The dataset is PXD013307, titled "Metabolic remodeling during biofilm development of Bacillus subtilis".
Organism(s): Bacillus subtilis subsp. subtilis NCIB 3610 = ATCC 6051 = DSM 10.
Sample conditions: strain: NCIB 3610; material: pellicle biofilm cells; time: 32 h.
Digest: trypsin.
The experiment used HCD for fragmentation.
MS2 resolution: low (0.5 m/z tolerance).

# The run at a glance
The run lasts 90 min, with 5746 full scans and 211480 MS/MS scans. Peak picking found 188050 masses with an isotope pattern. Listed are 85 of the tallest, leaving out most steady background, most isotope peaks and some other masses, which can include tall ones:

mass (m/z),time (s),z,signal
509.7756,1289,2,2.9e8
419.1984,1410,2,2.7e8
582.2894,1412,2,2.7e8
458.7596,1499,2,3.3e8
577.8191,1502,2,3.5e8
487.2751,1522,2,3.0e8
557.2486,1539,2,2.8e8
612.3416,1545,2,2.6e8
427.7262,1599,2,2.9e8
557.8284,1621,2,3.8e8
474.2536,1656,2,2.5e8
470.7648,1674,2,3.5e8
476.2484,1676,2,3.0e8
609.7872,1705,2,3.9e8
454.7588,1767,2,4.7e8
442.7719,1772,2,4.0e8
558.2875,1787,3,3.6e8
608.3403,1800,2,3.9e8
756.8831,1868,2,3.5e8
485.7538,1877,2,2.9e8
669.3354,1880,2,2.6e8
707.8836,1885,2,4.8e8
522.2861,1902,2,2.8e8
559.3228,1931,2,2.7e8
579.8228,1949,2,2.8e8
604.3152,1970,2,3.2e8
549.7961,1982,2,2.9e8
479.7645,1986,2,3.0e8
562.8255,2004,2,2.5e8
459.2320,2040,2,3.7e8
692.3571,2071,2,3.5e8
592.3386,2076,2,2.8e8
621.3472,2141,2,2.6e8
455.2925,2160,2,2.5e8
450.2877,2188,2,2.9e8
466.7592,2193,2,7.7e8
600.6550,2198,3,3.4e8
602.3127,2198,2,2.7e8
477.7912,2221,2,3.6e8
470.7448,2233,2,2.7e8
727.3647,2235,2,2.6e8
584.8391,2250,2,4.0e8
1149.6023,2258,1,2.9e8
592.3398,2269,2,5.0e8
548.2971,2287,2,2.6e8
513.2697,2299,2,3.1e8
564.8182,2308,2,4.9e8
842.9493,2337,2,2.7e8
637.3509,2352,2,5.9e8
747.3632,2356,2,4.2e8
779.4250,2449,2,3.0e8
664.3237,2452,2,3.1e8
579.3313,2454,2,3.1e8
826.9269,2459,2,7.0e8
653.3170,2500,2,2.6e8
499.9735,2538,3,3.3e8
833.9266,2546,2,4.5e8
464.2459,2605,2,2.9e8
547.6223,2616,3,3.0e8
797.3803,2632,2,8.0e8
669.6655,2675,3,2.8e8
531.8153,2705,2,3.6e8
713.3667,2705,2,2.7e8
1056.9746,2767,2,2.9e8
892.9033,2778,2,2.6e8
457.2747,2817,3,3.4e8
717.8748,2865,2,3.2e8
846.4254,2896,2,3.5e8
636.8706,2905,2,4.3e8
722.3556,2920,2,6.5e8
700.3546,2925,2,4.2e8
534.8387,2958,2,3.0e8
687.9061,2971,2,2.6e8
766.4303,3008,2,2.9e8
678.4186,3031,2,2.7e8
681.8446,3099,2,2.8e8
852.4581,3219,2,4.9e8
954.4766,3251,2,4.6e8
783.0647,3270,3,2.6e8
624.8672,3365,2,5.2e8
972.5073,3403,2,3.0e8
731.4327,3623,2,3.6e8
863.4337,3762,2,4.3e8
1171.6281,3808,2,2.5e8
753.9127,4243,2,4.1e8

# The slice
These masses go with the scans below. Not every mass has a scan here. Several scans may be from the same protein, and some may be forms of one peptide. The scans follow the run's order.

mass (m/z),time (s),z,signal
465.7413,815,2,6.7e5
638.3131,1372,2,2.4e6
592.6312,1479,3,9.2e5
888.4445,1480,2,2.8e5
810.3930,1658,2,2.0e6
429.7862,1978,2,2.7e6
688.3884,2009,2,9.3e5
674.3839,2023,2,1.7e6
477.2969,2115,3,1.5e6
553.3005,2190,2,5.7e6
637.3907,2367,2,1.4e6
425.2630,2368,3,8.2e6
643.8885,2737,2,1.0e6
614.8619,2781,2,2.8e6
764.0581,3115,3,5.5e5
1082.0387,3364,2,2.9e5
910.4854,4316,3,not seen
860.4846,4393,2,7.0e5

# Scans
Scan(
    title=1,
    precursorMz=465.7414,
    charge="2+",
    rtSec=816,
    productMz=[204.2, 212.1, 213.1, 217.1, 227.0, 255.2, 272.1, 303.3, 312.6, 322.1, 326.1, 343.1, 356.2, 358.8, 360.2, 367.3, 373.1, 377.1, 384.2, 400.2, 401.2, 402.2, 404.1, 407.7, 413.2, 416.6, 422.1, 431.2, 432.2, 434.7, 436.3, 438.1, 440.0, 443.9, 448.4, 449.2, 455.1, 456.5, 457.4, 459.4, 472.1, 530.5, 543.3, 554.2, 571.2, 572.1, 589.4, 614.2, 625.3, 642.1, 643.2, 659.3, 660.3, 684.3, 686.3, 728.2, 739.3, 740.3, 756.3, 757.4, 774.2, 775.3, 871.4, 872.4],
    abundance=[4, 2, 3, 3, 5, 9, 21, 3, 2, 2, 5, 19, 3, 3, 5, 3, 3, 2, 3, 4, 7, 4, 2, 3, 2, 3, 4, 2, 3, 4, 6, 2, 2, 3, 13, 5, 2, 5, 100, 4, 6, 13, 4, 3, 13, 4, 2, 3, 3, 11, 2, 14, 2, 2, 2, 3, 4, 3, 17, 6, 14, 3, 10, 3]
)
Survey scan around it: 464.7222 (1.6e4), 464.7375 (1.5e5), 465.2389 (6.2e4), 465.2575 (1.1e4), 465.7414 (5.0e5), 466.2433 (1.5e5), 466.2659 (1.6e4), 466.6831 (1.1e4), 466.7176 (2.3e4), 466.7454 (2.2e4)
Call: RDEAVANR (prob. 0.99)
Fragment annotation:
360.2 → y3
659.3 → y6
774.2 → y7
272.1 → b2
401.2 → b3
472.1 → b4
571.2 → b5
642.1 → b6
756.3 → b7
343.1 → y3-NH3
255.2 → b2-NH3
384.2 → b3-NH3
455.1 → b4-NH3
554.2 → b5-NH3
739.3 → b7-NH3
373.1 → a3
572.1 → b5 M+1
643.2 → b6 M+1
660.3 → y6 M+1
775.3 → y7 M+1

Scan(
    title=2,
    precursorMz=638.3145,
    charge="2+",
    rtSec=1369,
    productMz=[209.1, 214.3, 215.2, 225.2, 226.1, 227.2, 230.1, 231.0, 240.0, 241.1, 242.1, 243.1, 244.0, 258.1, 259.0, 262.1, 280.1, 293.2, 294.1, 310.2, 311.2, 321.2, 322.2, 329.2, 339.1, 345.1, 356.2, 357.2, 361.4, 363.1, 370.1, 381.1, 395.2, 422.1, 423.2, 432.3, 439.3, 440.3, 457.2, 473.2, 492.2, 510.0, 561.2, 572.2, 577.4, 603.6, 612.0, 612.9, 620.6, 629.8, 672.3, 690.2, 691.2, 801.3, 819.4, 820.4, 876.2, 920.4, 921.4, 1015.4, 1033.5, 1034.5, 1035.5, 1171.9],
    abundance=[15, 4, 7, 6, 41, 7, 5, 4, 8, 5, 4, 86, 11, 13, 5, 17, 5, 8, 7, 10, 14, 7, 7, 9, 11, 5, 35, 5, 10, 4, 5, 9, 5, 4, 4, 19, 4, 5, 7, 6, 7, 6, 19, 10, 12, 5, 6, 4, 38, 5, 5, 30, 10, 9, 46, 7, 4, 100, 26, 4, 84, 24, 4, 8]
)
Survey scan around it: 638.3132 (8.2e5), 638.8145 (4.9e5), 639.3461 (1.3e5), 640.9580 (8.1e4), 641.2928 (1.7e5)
Call: NQLTEEEAVSR (prob. 0.99)
Fragment annotation:
262.1 → y2
361.4 → y3
432.3 → y4
561.2 → y5
690.2 → y6
819.4 → y7
920.4 → y8
1033.5 → y9
243.1 → b2
356.2 → b3
457.2 → b4
672.3 → y6-H2O
801.3 → y7-H2O
225.2 → b2-H2O
226.1 → b2-NH3
339.1 → b3-NH3
439.3 → b4-H2O
440.3 → b4-NH3
215.2 → a2
357.2 → b3 M+1
691.2 → y6 M+1
820.4 → y7 M+1
921.4 → y8 M+1
1034.5 → y9 M+1

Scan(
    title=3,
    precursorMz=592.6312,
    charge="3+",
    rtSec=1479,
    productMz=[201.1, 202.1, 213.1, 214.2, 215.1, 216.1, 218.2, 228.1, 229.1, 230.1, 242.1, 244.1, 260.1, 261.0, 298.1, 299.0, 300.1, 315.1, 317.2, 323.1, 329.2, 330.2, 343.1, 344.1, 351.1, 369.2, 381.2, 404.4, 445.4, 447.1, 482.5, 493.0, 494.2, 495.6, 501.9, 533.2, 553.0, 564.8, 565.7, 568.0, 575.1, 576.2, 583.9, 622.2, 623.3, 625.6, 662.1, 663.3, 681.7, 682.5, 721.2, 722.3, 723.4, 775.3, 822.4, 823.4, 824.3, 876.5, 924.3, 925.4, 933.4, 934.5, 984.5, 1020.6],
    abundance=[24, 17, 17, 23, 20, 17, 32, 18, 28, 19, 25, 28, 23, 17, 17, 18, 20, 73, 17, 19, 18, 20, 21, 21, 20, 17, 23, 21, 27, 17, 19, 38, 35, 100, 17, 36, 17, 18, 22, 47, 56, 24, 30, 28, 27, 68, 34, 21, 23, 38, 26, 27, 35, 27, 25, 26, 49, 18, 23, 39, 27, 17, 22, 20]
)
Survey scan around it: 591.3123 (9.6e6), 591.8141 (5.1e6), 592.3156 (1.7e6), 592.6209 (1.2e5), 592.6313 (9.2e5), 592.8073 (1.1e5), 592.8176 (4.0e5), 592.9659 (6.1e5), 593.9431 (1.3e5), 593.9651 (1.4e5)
Call: ADQVIDNSGTLEETKR (prob. 0.99)
Fragment annotation:
533.2 → y4
662.1 → y5
775.3 → y6
876.5 → y7
933.4 → y8
1020.6 → y9
568.0 → y10++
625.6 → y11++
681.7 → y12++
315.1 → b3
622.2 → b12++
298.1 → b3-NH3
934.5 → y8 M+1

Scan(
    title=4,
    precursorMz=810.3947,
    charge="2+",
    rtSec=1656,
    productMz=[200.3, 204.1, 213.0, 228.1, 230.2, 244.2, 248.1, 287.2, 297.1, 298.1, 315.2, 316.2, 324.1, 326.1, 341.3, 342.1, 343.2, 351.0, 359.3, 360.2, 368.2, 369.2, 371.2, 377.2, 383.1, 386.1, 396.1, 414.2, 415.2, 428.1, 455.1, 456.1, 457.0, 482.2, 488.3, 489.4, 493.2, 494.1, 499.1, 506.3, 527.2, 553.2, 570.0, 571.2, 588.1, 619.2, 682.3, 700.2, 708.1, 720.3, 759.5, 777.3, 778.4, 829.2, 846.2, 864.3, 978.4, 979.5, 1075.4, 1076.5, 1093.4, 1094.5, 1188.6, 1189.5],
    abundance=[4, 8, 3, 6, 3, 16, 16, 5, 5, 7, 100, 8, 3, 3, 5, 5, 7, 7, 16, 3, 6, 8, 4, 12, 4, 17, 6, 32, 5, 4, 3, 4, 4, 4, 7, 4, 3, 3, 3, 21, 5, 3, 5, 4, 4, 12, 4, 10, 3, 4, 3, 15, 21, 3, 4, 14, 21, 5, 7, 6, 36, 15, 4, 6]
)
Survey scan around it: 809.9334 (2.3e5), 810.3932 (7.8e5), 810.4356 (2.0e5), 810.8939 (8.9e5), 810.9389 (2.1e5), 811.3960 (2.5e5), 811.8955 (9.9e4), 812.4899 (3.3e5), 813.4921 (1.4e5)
Against scan 3, this peptide measures about 156.10 Da lighter. The peaks in common include scan 3's b3. Moved by the same mass: that scan's y4 to 377.2 (y3 here), y5 to 506.3 (y4 here), y6 to 619.2 (y5 here), y7 to 720.3 (y6 here), y8 to 777.3 (y7 here).
Call: ADQVIDNSGTLEETK (prob. 0.99)
Fragment annotation:
248.1 → y2
377.2 → y3
506.3 → y4
619.2 → y5
720.3 → y6
777.3 → y7
864.3 → y8
978.4 → y9
1093.4 → y10
315.2 → b3
414.2 → b4
527.2 → b5
230.2 → y2-H2O
359.3 → y3-H2O
488.3 → y4-H2O
759.5 → y7-H2O
1075.4 → y10-H2O
1188.6 → y11-H2O
1189.5 → y11-NH3
297.1 → b3-H2O
298.1 → b3-NH3
396.1 → b4-H2O
287.2 → a3
386.1 → a4
499.1 → a5
415.2 → b4 M+1
979.5 → y9 M+1
1094.5 → y10 M+1

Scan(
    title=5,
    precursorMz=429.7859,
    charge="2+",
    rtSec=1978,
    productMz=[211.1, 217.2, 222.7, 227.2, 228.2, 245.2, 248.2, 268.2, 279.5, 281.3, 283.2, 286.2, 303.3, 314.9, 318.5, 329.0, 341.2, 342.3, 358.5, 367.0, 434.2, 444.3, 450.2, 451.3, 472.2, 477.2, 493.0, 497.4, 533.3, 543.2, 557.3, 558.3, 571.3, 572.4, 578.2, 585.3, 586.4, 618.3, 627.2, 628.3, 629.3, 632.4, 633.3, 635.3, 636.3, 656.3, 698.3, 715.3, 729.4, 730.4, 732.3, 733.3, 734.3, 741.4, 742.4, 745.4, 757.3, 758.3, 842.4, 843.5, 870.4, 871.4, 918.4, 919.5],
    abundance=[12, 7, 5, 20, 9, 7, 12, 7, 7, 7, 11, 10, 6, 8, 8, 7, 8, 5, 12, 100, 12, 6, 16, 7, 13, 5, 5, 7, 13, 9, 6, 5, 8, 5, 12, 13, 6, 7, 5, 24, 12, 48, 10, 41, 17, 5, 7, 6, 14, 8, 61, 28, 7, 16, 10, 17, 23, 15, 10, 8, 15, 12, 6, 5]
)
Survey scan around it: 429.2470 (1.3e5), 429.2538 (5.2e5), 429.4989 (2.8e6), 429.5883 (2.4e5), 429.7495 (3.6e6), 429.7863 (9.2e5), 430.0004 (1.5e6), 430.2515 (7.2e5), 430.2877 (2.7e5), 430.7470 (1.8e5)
Call: IIVVSVTK (prob. 0.90)
Fragment annotation:
248.2 → y2
434.2 → y4
533.3 → y5
632.4 → y6
745.4 → y7
227.2 → b2
633.3 → y6 M+1

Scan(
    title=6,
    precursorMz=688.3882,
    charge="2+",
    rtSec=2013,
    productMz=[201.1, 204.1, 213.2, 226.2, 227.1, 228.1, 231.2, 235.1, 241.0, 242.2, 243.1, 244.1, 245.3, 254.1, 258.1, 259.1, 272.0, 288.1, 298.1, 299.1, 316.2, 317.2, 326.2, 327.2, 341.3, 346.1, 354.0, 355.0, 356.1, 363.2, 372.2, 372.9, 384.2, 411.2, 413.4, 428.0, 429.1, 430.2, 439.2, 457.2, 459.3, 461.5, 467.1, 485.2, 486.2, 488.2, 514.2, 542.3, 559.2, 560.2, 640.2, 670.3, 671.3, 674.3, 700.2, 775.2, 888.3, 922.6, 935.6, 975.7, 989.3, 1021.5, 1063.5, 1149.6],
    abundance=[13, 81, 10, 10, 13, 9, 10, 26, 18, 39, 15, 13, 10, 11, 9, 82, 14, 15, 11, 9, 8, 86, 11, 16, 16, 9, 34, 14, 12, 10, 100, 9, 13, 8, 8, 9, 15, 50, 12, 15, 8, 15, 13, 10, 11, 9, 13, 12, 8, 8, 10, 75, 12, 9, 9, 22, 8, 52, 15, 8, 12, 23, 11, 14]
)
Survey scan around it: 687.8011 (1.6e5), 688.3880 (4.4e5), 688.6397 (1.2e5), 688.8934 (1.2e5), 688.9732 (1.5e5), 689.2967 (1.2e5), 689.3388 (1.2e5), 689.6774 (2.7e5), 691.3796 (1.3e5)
Call: LGALVFTNEQKR (prob. 0.90)
Fragment annotation:
674.3 → y5
775.2 → y6
922.6 → y7
1021.5 → y8
242.2 → b3
327.2 → a4

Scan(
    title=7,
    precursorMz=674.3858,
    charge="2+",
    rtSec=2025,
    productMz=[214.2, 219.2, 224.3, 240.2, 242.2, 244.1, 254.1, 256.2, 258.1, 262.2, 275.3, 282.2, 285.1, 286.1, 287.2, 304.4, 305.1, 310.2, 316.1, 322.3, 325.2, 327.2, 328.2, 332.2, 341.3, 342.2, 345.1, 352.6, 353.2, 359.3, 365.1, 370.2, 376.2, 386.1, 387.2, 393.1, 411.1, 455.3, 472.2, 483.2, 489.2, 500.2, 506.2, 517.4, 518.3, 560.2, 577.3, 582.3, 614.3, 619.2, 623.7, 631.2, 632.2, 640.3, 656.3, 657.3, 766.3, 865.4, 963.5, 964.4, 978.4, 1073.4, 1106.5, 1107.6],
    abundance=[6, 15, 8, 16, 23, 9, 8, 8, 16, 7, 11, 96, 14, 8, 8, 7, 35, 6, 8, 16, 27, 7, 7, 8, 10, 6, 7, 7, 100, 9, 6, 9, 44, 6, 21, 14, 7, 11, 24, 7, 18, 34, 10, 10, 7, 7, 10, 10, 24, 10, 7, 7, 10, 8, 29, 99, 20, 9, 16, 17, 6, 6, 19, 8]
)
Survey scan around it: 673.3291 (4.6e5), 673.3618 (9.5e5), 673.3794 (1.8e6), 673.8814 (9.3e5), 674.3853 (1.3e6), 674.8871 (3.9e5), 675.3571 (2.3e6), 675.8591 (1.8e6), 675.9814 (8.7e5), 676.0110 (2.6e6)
Call: KLGALVFTNEQK (prob. 0.99)
Fragment annotation:
275.3 → y2
619.2 → y5
766.3 → y6
865.4 → y7
978.4 → y8
1106.5 → y10
242.2 → b2
370.2 → b4
483.2 → b5
582.3 → b6
258.1 → y2-NH3
386.1 → y3-H2O
387.2 → y3-NH3
500.2 → y4-H2O
224.3 → b2-H2O
282.2 → b3-NH3
353.2 → b4-NH3
214.2 → a2
455.3 → a5
1107.6 → y10 M+1

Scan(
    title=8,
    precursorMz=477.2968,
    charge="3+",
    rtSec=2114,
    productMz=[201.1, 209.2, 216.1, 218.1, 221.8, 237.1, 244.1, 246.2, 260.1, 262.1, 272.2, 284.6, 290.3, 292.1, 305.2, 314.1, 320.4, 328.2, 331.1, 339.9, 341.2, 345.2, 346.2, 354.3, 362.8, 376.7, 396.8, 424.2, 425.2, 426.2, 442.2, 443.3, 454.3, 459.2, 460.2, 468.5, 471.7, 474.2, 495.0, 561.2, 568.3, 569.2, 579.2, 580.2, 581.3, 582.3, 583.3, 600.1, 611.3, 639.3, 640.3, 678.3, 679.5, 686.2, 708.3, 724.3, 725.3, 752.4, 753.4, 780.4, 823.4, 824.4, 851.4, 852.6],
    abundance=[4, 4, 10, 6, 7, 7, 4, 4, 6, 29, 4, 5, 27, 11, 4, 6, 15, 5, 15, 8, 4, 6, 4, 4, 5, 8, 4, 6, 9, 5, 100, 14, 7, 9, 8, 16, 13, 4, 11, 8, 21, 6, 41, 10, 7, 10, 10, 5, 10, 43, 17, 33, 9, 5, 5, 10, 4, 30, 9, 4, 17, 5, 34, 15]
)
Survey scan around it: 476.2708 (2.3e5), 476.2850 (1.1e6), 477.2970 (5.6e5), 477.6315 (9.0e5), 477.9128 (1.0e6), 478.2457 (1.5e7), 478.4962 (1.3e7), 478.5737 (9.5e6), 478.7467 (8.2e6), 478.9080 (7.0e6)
Call: RLALNAIVHPAVR (prob. 0.99)
Fragment annotation:
345.2 → y3
442.2 → y4
579.2 → y5
290.3 → y5++
678.3 → y6
339.9 → y6++
341.2 → b3
454.3 → b4
568.3 → b5
284.6 → b5++
639.3 → b6
320.4 → b6++
752.4 → b7
376.7 → b7++
851.4 → b8
495.0 → b9++
424.2 → y4-H2O
561.2 → y5-H2O
425.2 → y4-NH3 or y12+++
443.3 → y4 M+1
569.2 → b5 M+1
580.2 → y5 M+1
640.3 → b6 M+1
679.5 → y6 M+1
753.4 → b7 M+1
852.6 → b8 M+1

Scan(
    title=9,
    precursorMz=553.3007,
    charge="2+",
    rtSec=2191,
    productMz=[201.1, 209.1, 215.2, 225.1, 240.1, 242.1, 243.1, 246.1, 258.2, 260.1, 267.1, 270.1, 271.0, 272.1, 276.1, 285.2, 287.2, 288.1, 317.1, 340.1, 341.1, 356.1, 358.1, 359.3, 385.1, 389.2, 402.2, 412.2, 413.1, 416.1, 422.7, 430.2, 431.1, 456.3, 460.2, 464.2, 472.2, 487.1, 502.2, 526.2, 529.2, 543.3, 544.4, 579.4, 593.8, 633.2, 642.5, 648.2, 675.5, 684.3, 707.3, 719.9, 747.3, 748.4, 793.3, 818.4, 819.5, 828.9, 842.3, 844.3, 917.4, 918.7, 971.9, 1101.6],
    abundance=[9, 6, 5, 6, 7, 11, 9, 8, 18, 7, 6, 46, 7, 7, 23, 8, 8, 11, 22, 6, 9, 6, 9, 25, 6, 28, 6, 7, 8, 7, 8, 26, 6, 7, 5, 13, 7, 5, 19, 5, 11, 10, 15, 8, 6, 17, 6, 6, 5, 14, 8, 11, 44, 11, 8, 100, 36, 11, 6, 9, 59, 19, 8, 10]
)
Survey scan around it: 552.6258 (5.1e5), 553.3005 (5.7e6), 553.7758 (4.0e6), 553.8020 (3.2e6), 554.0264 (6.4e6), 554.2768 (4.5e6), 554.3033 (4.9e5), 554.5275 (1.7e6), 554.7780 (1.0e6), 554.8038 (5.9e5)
Call: STVANMLIEK (prob. 0.99)
Fragment annotation:
276.1 → y2
389.2 → y3
502.2 → y4
633.2 → y5
317.1 → y5++
747.3 → y6
818.4 → y7
917.4 → y8
288.1 → b3
359.3 → b4
270.1 → b3-H2O
341.1 → b4-H2O
456.3 → b5-NH3
260.1 → a3
544.4 → prec-H2O++
748.4 → y6 M+1
819.5 → y7 M+1

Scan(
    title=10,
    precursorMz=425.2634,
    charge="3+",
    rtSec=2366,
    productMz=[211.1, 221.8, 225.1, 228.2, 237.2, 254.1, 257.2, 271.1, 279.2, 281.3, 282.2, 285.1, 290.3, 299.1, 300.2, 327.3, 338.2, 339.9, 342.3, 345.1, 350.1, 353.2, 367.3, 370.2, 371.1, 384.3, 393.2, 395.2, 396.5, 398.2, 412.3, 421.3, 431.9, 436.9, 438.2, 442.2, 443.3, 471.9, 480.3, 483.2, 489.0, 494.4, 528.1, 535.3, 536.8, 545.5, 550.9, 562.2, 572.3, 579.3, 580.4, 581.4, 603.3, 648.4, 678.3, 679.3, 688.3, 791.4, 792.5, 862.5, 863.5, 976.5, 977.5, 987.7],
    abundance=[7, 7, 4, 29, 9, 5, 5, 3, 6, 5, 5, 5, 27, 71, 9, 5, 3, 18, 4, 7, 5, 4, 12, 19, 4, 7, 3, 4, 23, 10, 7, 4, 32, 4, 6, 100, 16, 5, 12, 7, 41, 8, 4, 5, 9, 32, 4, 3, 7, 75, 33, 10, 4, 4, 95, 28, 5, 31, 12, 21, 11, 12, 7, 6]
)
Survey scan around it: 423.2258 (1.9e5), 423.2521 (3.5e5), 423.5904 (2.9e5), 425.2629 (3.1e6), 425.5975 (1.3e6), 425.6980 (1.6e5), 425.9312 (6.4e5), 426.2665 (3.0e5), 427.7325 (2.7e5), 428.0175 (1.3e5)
Relative to scan 8, the neutral mass is about 156.10 Da lighter. Shared peaks include scan 8's y3, y4, y5, y6 and y6++. Moved by the same mass, divided by the ion's charge: scan 8's b5 to 412.3 (b4 here), b6 to 483.2 (b5 here), b7++ to 299.1 (b6++ here).
Call: LALNAIVHPAVR (prob. 0.99)
Fragment annotation:
345.1 → y3
442.2 → y4
579.3 → y5
678.3 → y6
339.9 → y6++
791.4 → y7
396.5 → y7++
862.5 → y8
431.9 → y8++
976.5 → y9
489.0 → y9++
545.5 → y10++
412.3 → b4
483.2 → b5
299.1 → b6++
395.2 → b4-NH3
443.3 → y4 M+1
580.4 → y5 M+1
679.3 → y6 M+1
792.5 → y7 M+1
863.5 → y8 M+1
977.5 → y9 M+1

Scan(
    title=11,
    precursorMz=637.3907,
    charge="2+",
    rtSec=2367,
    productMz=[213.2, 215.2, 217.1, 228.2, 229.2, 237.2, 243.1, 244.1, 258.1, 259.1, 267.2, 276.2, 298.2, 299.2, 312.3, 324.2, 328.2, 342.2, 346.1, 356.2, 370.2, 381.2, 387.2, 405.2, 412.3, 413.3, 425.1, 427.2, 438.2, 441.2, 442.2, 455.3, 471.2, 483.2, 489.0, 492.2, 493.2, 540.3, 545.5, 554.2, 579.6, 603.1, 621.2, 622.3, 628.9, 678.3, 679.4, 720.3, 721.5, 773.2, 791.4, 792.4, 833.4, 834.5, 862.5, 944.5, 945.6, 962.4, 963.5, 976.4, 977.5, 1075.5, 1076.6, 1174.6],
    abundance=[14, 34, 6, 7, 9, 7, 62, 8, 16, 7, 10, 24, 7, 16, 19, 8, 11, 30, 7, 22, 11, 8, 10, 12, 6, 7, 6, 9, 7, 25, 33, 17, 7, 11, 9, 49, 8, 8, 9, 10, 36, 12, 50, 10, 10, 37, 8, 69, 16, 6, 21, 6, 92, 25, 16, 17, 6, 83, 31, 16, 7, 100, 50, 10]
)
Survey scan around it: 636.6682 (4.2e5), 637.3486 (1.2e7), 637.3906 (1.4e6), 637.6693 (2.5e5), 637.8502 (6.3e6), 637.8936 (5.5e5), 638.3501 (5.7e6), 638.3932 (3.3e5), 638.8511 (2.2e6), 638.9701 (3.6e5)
Same neutral mass as scan 10, in a different charge state and at about the same time. Recurring here: scan 10's b5, y4, y6, y7, y8, y9, y9++ and y10++.
Call: LALNAIVHPAVR (prob. 0.99)
Fragment annotation:
442.2 → y4
678.3 → y6
791.4 → y7
862.5 → y8
976.4 → y9
489.0 → y9++
545.5 → y10++
298.2 → b3
412.3 → b4
483.2 → b5
328.2 → y3-NH3
425.1 → y4-NH3
455.3 → a5
679.4 → y6 M+1
792.4 → y7 M+1
977.5 → y9 M+1

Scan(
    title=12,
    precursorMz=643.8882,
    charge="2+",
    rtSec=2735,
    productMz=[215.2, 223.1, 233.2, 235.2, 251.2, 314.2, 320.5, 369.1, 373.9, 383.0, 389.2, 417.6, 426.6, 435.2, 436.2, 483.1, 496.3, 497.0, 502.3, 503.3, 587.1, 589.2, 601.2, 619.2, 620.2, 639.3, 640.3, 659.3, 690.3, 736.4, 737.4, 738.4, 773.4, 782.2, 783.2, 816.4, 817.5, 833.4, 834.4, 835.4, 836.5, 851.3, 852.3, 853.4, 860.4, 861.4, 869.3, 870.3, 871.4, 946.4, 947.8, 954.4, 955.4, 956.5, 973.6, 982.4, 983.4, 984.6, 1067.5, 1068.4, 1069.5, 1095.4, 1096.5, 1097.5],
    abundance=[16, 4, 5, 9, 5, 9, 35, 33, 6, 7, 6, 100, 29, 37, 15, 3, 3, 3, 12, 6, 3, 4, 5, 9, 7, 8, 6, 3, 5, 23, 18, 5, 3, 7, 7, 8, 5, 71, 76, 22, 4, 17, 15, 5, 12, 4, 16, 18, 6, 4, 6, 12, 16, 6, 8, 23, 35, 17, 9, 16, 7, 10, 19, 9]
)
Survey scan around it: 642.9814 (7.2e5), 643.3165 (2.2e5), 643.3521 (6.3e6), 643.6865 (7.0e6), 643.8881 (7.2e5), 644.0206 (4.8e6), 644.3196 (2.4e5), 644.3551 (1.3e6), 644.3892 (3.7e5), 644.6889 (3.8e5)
Call: TLVIGLTGGIASGK (prob. 0.90)
Fragment annotation:
589.2 → y7
690.3 → y8
860.4 → y10
973.6 → y11
215.2 → b2
314.2 → b3
861.4 → y10 M+1

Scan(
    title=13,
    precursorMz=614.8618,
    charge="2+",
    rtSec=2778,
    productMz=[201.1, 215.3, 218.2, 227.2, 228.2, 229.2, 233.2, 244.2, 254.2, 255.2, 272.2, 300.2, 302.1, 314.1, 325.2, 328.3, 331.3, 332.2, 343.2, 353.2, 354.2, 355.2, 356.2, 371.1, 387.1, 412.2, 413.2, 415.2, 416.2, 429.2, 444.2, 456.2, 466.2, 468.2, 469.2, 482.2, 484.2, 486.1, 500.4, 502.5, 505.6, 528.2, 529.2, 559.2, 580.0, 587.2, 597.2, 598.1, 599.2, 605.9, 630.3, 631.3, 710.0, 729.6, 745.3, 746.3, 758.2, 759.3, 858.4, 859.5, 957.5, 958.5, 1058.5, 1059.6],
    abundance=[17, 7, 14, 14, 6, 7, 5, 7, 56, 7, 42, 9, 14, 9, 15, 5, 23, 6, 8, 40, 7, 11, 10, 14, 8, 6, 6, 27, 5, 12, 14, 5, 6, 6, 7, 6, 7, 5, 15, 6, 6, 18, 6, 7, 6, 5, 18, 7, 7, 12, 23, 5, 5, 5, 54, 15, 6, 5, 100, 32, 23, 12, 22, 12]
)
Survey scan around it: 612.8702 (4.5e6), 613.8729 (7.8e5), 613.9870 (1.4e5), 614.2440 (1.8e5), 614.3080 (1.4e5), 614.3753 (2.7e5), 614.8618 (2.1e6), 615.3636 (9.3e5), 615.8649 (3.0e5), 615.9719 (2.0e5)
Call: GITVIDADIIAK (prob. 0.99)
Fragment annotation:
218.2 → y2
331.3 → y3
444.2 → y4
559.2 → y5
630.3 → y6
745.3 → y7
858.4 → y8
957.5 → y9
1058.5 → y10
272.2 → b3
371.1 → b4
484.2 → b5
599.2 → b6
201.1 → y2-NH3
314.1 → y3-NH3
254.2 → b3-H2O
353.2 → b4-H2O
466.2 → b5-H2O
244.2 → a3
343.2 → a4
456.2 → a5
605.9 → prec-H2O++
354.2 → b4-H2O M+1
631.3 → y6 M+1
746.3 → y7 M+1
859.5 → y8 M+1
958.5 → y9 M+1
1059.6 → y10 M+1

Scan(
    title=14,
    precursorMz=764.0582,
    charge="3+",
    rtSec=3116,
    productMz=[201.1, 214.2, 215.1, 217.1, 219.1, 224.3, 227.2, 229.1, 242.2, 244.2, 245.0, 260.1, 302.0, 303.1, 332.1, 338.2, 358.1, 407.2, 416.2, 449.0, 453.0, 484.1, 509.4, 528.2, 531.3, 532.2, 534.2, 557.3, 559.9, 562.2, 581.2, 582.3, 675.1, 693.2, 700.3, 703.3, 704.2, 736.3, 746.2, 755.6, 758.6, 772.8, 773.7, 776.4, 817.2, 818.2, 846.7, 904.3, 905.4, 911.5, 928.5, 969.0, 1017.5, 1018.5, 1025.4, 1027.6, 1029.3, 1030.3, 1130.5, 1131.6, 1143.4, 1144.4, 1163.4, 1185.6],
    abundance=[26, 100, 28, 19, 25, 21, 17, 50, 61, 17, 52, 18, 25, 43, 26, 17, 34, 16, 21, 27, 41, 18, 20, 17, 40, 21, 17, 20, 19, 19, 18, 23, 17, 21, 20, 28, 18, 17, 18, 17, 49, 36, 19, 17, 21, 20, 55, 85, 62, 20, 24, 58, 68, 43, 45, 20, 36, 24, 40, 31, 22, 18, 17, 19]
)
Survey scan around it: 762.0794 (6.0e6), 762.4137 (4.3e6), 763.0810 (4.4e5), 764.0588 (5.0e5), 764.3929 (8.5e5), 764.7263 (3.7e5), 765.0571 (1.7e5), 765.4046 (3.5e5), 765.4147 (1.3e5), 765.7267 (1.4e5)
Call: QIIDEFGEDILLSNGDIDRK (prob. 0.99)
Fragment annotation:
303.1 → y2
531.3 → y4
703.3 → y6
817.2 → y7
904.3 → y8
1017.5 → y9
509.4 → y9++
1130.5 → y10
772.8 → y14++
846.7 → y15++
1025.4 → y18++
746.2 → b6
338.2 → b3-NH3
214.2 → a2
581.2 → b10++ or b5-H2O
905.4 → y8 M+1
1018.5 → y9 M+1
1131.6 → y10 M+1

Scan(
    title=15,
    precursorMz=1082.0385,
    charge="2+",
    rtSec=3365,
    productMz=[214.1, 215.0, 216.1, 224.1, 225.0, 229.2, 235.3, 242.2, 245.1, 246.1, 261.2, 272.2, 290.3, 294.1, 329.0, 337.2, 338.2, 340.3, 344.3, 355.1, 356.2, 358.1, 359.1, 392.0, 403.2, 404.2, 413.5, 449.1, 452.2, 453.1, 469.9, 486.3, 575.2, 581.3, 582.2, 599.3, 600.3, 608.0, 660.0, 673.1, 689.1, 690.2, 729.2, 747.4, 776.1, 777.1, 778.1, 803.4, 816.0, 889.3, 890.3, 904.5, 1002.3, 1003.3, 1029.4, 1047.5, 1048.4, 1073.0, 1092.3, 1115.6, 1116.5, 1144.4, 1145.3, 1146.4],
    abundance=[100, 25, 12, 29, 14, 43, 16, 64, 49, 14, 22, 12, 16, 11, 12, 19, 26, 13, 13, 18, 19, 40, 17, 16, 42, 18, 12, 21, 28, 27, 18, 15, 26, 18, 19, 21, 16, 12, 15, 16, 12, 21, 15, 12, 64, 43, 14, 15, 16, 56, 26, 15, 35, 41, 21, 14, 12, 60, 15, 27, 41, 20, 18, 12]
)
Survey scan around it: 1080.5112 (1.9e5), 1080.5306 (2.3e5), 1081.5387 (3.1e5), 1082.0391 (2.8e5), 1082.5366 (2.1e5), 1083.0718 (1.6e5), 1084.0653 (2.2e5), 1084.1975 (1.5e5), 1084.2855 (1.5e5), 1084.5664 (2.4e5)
Call: QIIDEFGEDILLSNGDIDR at M+1 (prob. 0.98)
Fragment annotation:
290.3 → y2
403.2 → y3
575.2 → y5
689.1 → y6
776.1 → y7
889.3 → y8
1002.3 → y9
1115.6 → y10
242.2 → b2
355.1 → b3
599.3 → b5
803.4 → b7
1047.5 → b9
224.1 → b2-H2O
337.2 → b3-H2O
338.2 → b3-NH3
452.2 → b4-H2O
581.3 → b5-H2O
582.2 → b5-NH3
729.2 → b6-NH3
1029.4 → b9-H2O
214.1 → a2
904.5 → y16++ or a8
890.3 → y8 M+1
1048.4 → b9 M+1

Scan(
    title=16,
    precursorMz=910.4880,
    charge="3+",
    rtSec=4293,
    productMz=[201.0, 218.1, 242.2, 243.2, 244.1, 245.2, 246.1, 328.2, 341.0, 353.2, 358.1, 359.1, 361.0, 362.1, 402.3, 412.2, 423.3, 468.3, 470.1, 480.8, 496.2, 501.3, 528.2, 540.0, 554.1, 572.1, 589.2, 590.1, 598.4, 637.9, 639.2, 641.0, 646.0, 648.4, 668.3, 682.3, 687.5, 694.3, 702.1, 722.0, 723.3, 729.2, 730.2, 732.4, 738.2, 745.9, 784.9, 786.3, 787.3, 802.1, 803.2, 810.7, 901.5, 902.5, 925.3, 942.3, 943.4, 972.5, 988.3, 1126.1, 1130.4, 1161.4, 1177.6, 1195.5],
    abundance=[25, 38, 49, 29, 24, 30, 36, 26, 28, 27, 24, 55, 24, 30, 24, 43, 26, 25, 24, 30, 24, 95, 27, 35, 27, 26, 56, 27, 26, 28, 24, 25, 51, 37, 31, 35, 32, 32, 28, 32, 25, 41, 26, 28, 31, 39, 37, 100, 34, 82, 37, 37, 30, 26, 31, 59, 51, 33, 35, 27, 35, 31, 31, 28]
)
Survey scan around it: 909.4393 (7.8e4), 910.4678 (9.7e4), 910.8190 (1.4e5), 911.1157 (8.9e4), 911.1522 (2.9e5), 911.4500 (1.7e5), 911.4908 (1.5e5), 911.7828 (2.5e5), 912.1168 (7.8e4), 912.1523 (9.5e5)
Call: unassigned

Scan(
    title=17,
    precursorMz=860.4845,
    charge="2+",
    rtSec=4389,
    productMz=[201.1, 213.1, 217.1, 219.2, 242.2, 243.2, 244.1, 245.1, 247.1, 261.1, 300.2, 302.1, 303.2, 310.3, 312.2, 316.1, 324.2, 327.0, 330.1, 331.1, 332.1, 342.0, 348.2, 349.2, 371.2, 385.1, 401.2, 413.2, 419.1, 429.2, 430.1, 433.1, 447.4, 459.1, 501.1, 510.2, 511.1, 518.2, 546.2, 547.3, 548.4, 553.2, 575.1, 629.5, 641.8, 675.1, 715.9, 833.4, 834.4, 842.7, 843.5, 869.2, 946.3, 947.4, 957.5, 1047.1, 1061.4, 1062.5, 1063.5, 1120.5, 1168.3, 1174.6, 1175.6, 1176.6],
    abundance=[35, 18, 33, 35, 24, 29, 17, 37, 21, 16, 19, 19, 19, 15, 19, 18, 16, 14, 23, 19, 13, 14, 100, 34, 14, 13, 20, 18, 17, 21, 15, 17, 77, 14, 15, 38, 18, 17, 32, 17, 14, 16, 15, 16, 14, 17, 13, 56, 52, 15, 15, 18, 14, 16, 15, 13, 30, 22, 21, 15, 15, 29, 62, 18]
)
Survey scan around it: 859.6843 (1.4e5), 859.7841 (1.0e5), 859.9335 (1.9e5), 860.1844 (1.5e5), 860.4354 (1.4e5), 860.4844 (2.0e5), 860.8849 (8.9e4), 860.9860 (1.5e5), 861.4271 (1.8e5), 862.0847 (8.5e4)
Call: EAFVVLDIPLLFESK (prob. 0.99)
Fragment annotation:
510.2 → y4
833.4 → y7
946.3 → y8
1061.4 → y9
1174.6 → y10
201.1 → b2
348.2 → b3
447.4 → b4
546.2 → b5
217.1 → y2-NH3
330.1 → b3-H2O
429.2 → b4-H2O
419.1 → a4
518.2 → a5
1062.5 → y9 M+1

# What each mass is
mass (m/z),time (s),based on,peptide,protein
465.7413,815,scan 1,RDEAVANR,coaE
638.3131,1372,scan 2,NQLTEEEAVSR,coaE
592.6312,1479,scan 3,ADQVIDNSGTLEETKR,coaE
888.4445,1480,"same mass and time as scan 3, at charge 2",ADQVIDNSGTLEETKR,coaE
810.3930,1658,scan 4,ADQVIDNSGTLEETK,coaE
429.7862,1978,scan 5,IIVVSVTK,coaE
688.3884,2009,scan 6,LGALVFTNEQKR,coaE
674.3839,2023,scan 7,KLGALVFTNEQK,coaE
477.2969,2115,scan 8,RLALNAIVHPAVR,coaE
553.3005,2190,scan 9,STVANMLIEK,coaE
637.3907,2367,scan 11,LALNAIVHPAVR,coaE
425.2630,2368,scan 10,LALNAIVHPAVR,coaE
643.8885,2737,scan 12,TLVIGLTGGIASGK,coaE
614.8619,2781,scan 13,GITVIDADIIAK,coaE
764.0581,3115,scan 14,QIIDEFGEDILLSNGDIDRK,coaE
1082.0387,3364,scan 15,QIIDEFGEDILLSNGDIDR at M+1,coaE
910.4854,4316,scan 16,not assigned,-
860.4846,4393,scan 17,EAFVVLDIPLLFESK,coaE

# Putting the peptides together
- Scans 1, 2, 3, 4, 5, 6, 7, 8, 9, 10, 11, 12, 13, 14, 15 and 17: 15 peptides of Dephospho-CoA kinase (coaE, O34932). These scans cover residues 2-37, 49-93, 100-122, 130-137, 148-158 and 172-187 of its 197 residues.